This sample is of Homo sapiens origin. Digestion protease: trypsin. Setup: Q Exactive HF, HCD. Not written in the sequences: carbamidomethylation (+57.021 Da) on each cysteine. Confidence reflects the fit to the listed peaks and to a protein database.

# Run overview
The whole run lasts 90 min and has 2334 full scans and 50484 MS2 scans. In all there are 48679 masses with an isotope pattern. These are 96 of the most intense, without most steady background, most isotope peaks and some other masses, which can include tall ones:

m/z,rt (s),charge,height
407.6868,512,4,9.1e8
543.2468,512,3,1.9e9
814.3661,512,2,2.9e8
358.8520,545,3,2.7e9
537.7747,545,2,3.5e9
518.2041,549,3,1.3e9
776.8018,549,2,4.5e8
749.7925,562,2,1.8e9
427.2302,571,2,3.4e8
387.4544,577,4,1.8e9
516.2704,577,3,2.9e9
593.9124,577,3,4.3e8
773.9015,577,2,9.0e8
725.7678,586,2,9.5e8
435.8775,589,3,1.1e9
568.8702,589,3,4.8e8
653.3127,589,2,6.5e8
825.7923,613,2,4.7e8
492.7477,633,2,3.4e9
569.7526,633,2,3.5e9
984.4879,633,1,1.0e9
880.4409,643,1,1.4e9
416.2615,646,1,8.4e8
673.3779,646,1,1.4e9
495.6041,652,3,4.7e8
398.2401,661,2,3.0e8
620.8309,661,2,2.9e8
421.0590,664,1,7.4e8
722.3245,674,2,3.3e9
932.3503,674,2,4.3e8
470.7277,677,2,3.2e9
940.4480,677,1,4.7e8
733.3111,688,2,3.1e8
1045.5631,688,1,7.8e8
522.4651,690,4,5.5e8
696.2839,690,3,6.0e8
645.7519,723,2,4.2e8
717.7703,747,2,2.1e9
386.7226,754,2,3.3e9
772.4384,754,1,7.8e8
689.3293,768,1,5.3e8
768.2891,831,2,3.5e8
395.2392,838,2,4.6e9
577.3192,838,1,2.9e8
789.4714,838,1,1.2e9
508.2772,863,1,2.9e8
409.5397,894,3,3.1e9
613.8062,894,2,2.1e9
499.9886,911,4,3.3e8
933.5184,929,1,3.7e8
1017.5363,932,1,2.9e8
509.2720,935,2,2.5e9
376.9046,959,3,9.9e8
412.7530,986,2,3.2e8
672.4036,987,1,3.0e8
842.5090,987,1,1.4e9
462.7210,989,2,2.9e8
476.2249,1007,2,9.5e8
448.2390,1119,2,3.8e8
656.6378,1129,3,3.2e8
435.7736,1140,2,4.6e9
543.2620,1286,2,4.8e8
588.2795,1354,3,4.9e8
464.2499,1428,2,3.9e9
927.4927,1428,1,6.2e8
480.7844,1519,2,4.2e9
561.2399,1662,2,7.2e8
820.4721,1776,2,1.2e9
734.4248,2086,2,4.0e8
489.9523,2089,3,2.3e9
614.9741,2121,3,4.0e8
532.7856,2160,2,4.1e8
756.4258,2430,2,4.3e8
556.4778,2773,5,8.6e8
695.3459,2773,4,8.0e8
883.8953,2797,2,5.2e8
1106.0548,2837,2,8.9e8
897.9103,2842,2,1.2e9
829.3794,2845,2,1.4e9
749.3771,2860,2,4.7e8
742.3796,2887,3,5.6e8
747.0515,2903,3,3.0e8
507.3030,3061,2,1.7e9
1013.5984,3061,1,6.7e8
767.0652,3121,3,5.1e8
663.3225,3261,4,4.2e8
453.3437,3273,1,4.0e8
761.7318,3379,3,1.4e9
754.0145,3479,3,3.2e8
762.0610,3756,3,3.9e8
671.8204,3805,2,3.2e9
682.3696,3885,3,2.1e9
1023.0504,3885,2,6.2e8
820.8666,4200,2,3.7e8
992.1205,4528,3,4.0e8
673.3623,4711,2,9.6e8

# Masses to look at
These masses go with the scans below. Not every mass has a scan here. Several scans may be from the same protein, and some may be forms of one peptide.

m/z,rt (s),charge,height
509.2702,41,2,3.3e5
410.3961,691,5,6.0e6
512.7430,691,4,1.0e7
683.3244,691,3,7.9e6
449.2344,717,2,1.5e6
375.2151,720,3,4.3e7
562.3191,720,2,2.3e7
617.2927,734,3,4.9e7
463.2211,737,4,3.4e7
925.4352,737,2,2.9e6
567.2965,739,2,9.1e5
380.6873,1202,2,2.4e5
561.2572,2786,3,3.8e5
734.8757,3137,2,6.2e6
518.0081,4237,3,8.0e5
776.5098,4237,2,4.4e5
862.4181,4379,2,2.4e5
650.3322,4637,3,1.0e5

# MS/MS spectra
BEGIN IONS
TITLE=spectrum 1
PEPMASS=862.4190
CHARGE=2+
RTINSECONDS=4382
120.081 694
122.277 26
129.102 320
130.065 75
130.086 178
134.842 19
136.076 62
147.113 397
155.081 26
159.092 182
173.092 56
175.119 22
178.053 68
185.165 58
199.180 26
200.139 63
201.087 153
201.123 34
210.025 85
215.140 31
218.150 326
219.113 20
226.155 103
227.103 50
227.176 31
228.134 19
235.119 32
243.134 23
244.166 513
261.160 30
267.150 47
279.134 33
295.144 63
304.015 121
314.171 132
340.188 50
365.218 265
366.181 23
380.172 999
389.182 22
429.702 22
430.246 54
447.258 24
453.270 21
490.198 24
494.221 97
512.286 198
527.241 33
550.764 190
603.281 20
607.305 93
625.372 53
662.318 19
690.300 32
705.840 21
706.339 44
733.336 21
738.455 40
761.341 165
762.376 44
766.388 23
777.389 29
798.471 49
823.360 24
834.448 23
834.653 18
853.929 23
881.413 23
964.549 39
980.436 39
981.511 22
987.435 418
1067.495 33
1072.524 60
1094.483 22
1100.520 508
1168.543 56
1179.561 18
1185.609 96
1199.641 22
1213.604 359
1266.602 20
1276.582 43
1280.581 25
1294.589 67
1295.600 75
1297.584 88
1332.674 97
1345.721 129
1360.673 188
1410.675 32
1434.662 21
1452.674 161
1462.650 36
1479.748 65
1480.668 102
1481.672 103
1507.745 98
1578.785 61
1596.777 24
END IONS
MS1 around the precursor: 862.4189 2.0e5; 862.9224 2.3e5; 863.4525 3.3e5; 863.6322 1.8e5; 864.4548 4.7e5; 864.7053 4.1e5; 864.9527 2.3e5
Best match: AELLETWDNISWPK with a sodium ion in place of a proton (+21.982 Da) (unlocalised)
Match probability: 90%
From: NACHT, LRR and PYD domains-containing protein 13 (NLRP13, Q86W25)
Fragment matches:
129.102	y1-H2O
130.086	y1-NH3
147.113	y1
159.092	immonium W
173.092	a2
201.087	b2
226.155	y2-H2O
244.166	y2
314.171	b3
430.246	y3
705.840	y11++
762.376	y12++
881.413	y7
980.436	b8
1067.495	y8
1094.483	b9
1168.543	y9
1266.602	a11
1276.582	b11-H2O
1294.589	b11
1295.600	b11 iso1
1297.584	y10
1410.675	y11
1452.674	a12
1462.650	b12-H2O
1480.668	b12
1481.672	b12 iso1

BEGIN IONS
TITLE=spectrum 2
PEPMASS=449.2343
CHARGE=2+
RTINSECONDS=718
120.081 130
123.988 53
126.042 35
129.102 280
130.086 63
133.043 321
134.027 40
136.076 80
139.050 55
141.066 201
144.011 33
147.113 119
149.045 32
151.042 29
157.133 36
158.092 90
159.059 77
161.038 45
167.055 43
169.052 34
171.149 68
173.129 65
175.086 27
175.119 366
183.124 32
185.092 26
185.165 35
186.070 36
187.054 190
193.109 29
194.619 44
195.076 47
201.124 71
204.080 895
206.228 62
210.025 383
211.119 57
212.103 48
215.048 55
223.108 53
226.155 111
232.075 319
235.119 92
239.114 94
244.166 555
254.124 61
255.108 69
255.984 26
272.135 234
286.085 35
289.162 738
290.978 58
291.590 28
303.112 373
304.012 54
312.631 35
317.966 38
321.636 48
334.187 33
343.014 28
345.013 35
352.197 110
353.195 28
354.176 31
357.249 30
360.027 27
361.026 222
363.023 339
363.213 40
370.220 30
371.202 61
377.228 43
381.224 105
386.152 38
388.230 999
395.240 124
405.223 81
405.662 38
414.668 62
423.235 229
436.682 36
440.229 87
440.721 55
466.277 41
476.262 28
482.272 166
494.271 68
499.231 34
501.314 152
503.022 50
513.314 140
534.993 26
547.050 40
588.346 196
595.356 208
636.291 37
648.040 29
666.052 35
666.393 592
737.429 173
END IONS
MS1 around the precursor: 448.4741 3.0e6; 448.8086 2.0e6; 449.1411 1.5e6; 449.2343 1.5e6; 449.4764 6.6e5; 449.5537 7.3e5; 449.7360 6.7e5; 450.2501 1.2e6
Best match: CAALTHPK
Match probability: 99%
From: NACHT, LRR and PYD domains-containing protein 13 (NLRP13, Q86W25)
Fragment matches:
129.102	y1-H2O
130.086	y1-NH3
133.043	a1
147.113	y1
204.080	a2
226.155	y2-H2O
232.075	b2
244.166	y2
303.112	b3
334.187	internal LTH-H2O
352.197	internal LTH
363.213	y3-H2O
381.224	y3
423.235	internal ALTH
440.229	precursor-H2O++
440.721	precursor-NH3++
482.272	y4
499.231	b5-H2O
595.356	y5
636.291	b6-H2O
666.393	y6
737.429	y7

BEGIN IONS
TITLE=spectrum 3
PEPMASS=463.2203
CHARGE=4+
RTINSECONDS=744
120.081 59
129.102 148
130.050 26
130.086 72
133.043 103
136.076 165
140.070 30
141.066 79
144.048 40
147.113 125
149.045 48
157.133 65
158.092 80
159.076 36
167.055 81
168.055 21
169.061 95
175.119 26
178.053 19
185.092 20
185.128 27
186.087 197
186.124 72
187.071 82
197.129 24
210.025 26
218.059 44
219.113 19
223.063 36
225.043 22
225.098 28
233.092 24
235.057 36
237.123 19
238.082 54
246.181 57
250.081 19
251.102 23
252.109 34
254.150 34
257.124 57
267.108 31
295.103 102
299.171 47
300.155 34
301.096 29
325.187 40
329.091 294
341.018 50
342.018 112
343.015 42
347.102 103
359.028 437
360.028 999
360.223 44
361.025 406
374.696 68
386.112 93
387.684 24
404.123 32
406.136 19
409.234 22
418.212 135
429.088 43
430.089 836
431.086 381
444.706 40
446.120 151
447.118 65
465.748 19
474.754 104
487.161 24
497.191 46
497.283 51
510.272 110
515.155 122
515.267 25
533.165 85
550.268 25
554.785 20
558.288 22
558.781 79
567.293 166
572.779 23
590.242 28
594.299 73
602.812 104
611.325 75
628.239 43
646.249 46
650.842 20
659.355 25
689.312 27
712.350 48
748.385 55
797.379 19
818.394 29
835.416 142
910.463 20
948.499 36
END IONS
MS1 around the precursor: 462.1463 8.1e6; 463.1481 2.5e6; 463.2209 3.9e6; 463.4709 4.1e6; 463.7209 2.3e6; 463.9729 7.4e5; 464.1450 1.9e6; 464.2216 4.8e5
Best match: EGCGELANALSHNHNVK
Match probability: 99%
From: NACHT, LRR and PYD domains-containing protein 13 (NLRP13, Q86W25)
Fragment matches:
129.102	y1-H2O
130.086	y1-NH3
133.043	immonium C(cam)
147.113	y1
159.076	a2
169.061	b2-H2O
187.071	b2
246.181	y2
257.124	internal ANA
299.171	internal LAN
300.155	internal GEL
329.091	b3-H2O
347.102	b3
360.223	y3
374.696	y6++
386.112	b4-H2O
404.123	b4
418.212	y7++
465.748	y8-H2O++
474.754	y8++
497.283	y4
510.272	y9++
515.155	b5-H2O
533.165	b5
558.288	y10-H2O++
558.781	y10-NH3++
567.293	y10++
594.299	y5-NH3
602.812	y11++
611.325	y5
628.239	b6-H2O
646.249	b6
650.842	y12-NH3++
659.355	y12++
748.385	y6
818.394	y7-NH3
835.416	y7
948.499	y8

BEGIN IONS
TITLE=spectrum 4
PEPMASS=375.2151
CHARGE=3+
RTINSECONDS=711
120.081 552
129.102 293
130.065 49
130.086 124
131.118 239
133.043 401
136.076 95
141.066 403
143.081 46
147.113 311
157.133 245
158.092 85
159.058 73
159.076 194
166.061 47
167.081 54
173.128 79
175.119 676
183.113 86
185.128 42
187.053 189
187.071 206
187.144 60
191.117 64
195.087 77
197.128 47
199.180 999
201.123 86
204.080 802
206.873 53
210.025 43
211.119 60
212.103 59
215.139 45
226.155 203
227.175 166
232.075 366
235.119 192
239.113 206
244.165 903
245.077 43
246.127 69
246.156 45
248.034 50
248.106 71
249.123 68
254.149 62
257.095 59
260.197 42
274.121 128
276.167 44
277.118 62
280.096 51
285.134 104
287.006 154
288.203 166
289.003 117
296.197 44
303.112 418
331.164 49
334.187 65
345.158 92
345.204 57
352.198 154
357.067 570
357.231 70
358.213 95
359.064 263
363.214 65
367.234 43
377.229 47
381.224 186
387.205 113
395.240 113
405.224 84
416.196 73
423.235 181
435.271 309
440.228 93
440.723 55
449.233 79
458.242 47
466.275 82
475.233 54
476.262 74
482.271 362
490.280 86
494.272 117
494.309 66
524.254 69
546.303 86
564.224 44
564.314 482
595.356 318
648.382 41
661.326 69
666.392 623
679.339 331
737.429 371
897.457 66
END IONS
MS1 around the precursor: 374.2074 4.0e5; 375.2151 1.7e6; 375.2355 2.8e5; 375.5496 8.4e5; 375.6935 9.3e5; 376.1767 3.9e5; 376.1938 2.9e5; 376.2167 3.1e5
Against scan 2, this peptide measures about 226.17 Da heavier. Shared peaks include that scan's y1, y2, y3, y4, y5, y6 and y7. Moved by the same mass: scan 2's b2 to 458.242 (b4 here).
Best match: LLCAALTHPK
Match probability: 99%
From: NACHT, LRR and PYD domains-containing protein 13 (NLRP13, Q86W25)
Fragment matches:
129.102	y1-H2O
130.086	y1-NH3
133.043	immonium C(cam)
147.113	y1
191.117	y3++
199.180	a2
226.155	y2-H2O
227.175	b2
244.165	y2
303.112	internal CAA
334.187	internal LTH-H2O
345.158	internal LCA
352.198	internal LTH
363.214	y3-H2O
381.224	y3
387.205	b3
416.196	internal LCAA
423.235	internal ALTH
440.228	b4-H2O
440.723	y8-NH3++
449.233	y8++
458.242	b4
482.271	y4
595.356	y5
648.382	y6-H2O
666.392	y6
737.429	y7
897.457	y8

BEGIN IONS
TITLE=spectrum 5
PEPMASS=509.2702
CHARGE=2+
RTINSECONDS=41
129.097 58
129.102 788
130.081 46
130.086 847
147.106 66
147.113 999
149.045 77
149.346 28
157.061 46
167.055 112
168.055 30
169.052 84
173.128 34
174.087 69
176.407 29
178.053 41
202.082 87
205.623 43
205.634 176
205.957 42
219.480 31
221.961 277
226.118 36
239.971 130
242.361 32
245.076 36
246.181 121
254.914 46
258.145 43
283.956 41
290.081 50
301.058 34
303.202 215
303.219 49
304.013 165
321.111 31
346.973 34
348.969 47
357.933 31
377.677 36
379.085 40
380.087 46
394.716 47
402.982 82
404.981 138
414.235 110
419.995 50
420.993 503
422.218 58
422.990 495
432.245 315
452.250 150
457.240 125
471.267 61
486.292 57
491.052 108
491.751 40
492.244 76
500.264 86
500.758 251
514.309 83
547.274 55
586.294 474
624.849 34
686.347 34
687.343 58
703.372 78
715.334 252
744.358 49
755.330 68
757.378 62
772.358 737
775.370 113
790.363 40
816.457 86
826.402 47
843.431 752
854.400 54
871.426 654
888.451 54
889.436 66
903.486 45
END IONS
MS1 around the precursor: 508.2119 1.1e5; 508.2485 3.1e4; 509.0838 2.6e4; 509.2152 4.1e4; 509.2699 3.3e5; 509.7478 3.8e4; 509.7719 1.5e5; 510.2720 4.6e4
Best match: NSLRDEGVK
Match probability: 99%
From: NACHT, LRR and PYD domains-containing protein 13 (NLRP13, Q86W25)
Fragment matches:
129.102	y1-H2O
130.086	y1-NH3
147.113	y1
174.087	a2
202.082	b2
245.076	internal DE
246.181	y2
303.202	y3
377.677	b7-H2O++
414.235	y4-H2O
432.245	y4
452.250	y8++
471.267	b4
500.264	precursor-H2O++
500.758	precursor-NH3++
547.274	y5
586.294	b5
686.347	y6-NH3
687.343	a6
703.372	y6
715.334	b6
744.358	a7
755.330	b7-NH3
772.358	b7
816.457	y7
843.431	a8
854.400	b8-NH3
871.426	b8
903.486	y8

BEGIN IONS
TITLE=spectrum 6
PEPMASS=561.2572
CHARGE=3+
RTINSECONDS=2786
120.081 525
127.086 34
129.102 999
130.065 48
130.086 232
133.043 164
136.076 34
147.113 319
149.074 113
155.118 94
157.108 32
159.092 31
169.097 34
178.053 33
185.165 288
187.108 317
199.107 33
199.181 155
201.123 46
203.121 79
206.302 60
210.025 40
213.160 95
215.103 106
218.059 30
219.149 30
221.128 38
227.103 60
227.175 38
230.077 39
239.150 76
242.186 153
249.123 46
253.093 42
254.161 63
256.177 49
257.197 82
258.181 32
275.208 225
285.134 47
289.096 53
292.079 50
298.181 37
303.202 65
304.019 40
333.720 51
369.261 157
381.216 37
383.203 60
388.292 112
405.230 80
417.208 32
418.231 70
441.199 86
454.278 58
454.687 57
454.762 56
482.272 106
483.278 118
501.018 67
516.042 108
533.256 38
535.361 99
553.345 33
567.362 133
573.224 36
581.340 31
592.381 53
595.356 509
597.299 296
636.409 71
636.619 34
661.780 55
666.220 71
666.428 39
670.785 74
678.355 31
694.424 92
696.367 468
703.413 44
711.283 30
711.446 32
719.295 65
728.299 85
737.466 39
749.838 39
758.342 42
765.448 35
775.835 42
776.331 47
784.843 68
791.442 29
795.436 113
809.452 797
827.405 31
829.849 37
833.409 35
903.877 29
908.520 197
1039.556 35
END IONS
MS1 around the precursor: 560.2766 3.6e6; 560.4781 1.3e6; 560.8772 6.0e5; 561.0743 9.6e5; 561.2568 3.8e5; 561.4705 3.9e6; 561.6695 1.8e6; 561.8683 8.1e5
Best match: ILDLGENDLQDDGVK with a calcium ion in place of two protons (+37.947 Da) (unlocalised)
Match probability: 40%
From: NACHT, LRR and PYD domains-containing protein 13 (NLRP13, Q86W25), if the peptide is right
Fragment matches:
129.102	y1-H2O
130.086	y1-NH3
147.113	y1
199.181	a2
227.175	b2
303.202	y3
418.231	y4
533.256	y5
661.780	y12-H2O++
670.785	y12++
719.295	y13-H2O++
728.299	y13++
775.835	y14-H2O++
776.331	y14-NH3++
784.843	y14++

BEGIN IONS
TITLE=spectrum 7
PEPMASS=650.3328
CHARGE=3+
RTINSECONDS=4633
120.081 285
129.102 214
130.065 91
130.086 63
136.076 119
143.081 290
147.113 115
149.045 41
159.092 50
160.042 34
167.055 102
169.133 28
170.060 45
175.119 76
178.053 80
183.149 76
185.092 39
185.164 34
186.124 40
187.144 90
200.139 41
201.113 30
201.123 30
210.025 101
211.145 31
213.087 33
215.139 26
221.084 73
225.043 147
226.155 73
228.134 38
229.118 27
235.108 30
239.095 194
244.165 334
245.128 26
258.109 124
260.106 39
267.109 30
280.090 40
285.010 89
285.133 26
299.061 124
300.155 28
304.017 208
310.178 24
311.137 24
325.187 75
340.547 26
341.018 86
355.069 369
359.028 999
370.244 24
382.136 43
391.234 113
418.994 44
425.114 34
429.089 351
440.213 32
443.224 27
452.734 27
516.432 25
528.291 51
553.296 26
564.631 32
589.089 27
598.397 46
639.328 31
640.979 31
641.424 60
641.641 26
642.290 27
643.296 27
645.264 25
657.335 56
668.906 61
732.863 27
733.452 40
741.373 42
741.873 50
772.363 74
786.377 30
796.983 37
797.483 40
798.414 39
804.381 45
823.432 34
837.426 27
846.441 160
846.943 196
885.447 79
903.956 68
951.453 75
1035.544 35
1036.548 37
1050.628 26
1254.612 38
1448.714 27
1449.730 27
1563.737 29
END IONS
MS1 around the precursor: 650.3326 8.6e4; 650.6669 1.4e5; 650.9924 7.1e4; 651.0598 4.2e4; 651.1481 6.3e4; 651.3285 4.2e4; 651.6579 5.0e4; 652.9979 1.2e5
Best match: no confident match

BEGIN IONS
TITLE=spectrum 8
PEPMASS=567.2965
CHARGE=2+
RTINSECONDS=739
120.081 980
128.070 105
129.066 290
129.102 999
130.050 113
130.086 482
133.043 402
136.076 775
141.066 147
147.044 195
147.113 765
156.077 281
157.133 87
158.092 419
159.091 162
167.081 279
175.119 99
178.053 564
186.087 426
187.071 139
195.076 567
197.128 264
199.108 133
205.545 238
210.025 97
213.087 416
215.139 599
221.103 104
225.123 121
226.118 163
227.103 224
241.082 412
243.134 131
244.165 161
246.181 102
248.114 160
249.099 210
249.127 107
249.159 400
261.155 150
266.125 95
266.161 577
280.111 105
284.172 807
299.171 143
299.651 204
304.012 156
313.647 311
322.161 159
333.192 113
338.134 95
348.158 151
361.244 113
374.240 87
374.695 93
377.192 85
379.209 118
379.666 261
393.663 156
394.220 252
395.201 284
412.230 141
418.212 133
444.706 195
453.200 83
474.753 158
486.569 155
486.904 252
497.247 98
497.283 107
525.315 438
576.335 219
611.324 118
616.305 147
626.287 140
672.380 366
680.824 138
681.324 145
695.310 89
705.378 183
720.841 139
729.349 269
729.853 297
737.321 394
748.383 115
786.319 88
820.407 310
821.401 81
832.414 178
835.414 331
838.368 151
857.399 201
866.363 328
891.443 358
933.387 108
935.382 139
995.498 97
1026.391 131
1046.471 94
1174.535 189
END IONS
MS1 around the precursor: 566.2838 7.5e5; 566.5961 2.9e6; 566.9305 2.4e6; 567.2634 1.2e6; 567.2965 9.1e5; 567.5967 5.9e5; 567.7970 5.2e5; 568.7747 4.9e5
Relative to scan 3, this peptide measures about 716.27 Da lighter. Recurring here: that scan's y2, y4, y5, y6, y6++, y7, y7++ and y8++.
Best match: NALSHNHNVK
Match probability: 90%
From: NACHT, LRR and PYD domains-containing protein 13 (NLRP13, Q86W25)
Fragment matches:
129.102	y1-H2O
130.086	y1-NH3
147.113	y1
158.092	a2
186.087	b2
246.181	y2
299.171	b3
374.695	y6++
418.212	y7++
444.706	b8++
474.753	y8++
497.283	y4
611.324	y5
748.383	y6
835.414	y7

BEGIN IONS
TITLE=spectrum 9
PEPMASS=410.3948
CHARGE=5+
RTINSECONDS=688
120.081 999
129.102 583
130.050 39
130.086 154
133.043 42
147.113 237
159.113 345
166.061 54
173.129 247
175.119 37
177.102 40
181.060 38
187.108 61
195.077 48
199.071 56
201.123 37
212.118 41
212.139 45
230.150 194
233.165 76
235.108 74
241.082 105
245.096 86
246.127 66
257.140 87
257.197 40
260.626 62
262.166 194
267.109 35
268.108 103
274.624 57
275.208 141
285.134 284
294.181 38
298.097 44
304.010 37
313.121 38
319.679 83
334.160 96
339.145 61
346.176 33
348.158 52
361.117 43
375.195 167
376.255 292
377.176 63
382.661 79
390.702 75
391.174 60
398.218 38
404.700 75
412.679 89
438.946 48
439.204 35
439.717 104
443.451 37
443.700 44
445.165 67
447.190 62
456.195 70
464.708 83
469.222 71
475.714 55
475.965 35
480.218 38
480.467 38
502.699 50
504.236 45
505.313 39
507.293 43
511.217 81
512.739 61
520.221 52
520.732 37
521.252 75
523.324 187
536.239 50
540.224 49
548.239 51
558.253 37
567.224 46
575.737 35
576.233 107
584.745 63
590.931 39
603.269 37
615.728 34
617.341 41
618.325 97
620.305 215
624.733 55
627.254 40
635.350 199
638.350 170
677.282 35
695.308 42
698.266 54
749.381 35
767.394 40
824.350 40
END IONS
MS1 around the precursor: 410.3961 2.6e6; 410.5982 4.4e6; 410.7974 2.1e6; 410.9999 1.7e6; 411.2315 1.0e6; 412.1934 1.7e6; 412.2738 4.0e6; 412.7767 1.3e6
Best match: LFHCLHESQEEDFTKK
Match probability: 90%
From: NACHT, LRR and PYD domains-containing protein 13 (NLRP13, Q86W25)
Fragment matches:
120.081	immonium F
129.102	y1-H2O
130.086	y1-NH3
133.043	immonium C(cam)
147.113	y1
233.165	a2
257.197	y2-H2O
262.166	y4++
275.208	y2
319.679	y5++
375.195	y6-H2O++
376.255	y3
398.218	b3
404.700	b6++
439.717	y7-H2O++
445.165	internal FHC
469.222	b7++
504.236	y8-NH3++
505.313	y4-H2O
512.739	b8++
523.324	y4
540.224	internal CLHE
548.239	internal HCLH
558.253	b4
638.350	y5
749.381	y6-H2O
767.394	y6

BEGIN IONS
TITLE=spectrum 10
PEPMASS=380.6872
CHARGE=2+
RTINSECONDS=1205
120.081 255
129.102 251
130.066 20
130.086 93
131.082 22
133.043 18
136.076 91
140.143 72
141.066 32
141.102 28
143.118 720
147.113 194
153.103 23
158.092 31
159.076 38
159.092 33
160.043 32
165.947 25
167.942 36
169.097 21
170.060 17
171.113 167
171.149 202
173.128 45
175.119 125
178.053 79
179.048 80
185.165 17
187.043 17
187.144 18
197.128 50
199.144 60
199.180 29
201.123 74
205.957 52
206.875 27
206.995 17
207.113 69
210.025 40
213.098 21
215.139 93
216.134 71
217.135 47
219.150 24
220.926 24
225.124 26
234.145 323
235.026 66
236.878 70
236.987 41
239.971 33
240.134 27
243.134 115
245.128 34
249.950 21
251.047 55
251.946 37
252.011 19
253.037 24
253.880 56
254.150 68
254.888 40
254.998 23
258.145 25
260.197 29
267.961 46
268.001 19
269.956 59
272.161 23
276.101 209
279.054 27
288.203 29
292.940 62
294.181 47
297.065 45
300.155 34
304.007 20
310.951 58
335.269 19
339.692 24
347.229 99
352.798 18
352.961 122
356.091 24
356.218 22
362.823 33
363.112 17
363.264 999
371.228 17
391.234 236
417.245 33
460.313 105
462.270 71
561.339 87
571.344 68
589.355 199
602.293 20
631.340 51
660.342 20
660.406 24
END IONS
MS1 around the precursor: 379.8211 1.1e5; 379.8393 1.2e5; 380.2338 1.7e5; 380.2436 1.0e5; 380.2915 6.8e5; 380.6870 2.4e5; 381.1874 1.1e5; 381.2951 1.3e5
Best match: ASLVNPC
Match probability: 40%
From: NACHT, LRR and PYD domains-containing protein 13 (NLRP13, Q86W25), if the peptide is right
Fragment matches:
131.082	a2
133.043	immonium C(cam)
141.066	b2-H2O
159.076	b2
179.048	y1
254.150	b3-H2O
272.161	b3
276.101	y2
371.228	b4
602.293	y5

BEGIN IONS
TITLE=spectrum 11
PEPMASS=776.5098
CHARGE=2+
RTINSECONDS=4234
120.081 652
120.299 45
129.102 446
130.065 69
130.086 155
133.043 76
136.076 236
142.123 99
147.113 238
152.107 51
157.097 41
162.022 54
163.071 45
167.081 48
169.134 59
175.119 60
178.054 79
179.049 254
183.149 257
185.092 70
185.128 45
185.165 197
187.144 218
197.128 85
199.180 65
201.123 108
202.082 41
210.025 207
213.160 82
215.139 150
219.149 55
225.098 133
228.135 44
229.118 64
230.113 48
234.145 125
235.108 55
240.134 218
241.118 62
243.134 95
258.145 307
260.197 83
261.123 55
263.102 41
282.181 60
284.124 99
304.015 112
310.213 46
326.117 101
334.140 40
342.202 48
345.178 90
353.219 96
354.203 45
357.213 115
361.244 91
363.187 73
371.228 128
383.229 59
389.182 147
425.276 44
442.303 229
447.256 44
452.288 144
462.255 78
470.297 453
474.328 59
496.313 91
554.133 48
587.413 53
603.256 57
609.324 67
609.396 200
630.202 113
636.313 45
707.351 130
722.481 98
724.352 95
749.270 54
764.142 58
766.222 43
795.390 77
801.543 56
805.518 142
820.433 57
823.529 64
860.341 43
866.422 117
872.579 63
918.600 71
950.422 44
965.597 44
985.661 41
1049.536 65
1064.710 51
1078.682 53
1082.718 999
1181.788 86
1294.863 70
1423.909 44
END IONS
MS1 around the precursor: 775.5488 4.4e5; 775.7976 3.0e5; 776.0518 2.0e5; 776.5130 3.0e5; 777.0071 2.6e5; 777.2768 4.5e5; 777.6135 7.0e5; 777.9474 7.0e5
Best match: KELVPLATLLITIK
Match probability: 99%
From: NACHT, LRR and PYD domains-containing protein 13 (NLRP13, Q86W25)
Fragment matches:
129.102	y1-H2O
130.086	y1-NH3
147.113	y1
240.134	b2-H2O
241.118	b2-NH3
258.145	b2
260.197	y2
282.181	internal PLA
310.213	internal LVP
342.202	internal ELV
353.219	b3-H2O
354.203	b3-NH3
361.244	y3
371.228	b3
383.229	internal PLAT
442.303	a4
452.288	b4-H2O
470.297	b4
474.328	y4
496.313	internal PLATL
587.413	y5
609.396	internal PLATLL
801.543	y7
872.579	y8
965.597	b9
985.661	y9
1064.710	y10-H2O
1078.682	b10
1082.718	y10
1181.788	y11
1294.863	y12
1423.909	y13

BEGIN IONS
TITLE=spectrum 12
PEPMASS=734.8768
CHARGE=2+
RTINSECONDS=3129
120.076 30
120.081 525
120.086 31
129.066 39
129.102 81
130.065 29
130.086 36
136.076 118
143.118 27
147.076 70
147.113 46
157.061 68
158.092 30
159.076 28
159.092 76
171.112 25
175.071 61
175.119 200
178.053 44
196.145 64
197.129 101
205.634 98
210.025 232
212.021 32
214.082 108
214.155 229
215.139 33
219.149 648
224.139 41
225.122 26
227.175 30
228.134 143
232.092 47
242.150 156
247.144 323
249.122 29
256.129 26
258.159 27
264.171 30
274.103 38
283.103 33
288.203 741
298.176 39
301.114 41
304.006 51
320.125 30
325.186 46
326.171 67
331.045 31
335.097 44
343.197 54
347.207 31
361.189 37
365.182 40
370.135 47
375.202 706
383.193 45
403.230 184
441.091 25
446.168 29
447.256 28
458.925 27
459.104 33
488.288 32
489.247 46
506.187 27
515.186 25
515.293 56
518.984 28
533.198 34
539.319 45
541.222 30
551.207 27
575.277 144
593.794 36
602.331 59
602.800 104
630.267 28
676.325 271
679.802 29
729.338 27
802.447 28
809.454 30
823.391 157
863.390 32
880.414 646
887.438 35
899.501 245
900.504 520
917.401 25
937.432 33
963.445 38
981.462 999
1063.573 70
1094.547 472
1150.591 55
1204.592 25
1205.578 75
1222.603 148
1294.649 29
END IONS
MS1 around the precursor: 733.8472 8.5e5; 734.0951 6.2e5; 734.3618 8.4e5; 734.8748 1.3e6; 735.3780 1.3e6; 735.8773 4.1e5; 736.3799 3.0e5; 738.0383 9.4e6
Best match: FVQITGFTGDDLR
Match probability: 99%
From: NACHT, LRR and PYD domains-containing protein 13 (NLRP13, Q86W25)
Fragment matches:
120.081	immonium F
158.092	y1-NH3
159.076	internal TG
175.119	y1
197.129	internal IT-H2O
214.155	internal QI-CO
215.139	internal IT
219.149	a2
228.134	internal VQ
242.150	internal QI
247.144	b2
249.122	internal FT
274.103	internal TGD
288.203	y2
325.186	internal QIT-H2O
343.197	internal QIT
347.207	a3
375.202	b3
403.230	y3
488.288	b4
575.277	y5
602.800	y11-H2O++
676.325	y6
823.391	y7
863.390	y8-NH3
880.414	y8
963.445	y9-H2O
981.462	y9
1094.547	y10
1204.592	y11-H2O
1205.578	y11-NH3
1222.603	y11

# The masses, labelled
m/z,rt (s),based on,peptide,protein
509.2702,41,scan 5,NSLRDEGVK,NLRP13
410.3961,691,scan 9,LFHCLHESQEEDFTKK,NLRP13
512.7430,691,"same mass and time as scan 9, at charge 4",LFHCLHESQEEDFTKK,NLRP13
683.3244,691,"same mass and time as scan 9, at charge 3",LFHCLHESQEEDFTKK,NLRP13
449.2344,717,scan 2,CAALTHPK,NLRP13
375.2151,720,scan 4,LLCAALTHPK,NLRP13
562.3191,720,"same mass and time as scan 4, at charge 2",LLCAALTHPK,NLRP13
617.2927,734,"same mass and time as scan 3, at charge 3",EGCGELANALSHNHNVK,NLRP13
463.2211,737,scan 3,EGCGELANALSHNHNVK,NLRP13
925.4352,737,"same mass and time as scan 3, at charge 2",EGCGELANALSHNHNVK,NLRP13
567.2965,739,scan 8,NALSHNHNVK,NLRP13
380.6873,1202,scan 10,ASLVNPC (only a guess),"NLRP13, if the peptide is right"
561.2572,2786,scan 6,ILDLGENDLQDDGVK with a calcium ion in place of two protons (+37.947 Da); the site is not settled (only a guess),"NLRP13, if the peptide is right"
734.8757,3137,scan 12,FVQITGFTGDDLR,NLRP13
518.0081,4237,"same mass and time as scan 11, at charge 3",KELVPLATLLITIK,NLRP13
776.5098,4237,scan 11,KELVPLATLLITIK,NLRP13
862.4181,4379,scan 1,AELLETWDNISWPK with a sodium ion in place of a proton (+21.982 Da); the site is not settled,NLRP13
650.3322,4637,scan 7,unassigned,-

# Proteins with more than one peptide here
- Scans 1, 2, 3, 4, 5, 8, 9, 11 and 12: 9 peptides of NACHT, LRR and PYD domains-containing protein 13 (NLRP13, Q86W25). These scans cover residues 186-199, 351-364, 380-392, 638-653, 857-866, 905-913 and 939-955 of its 1043 residues. Scans 6 and 10 may belong here too.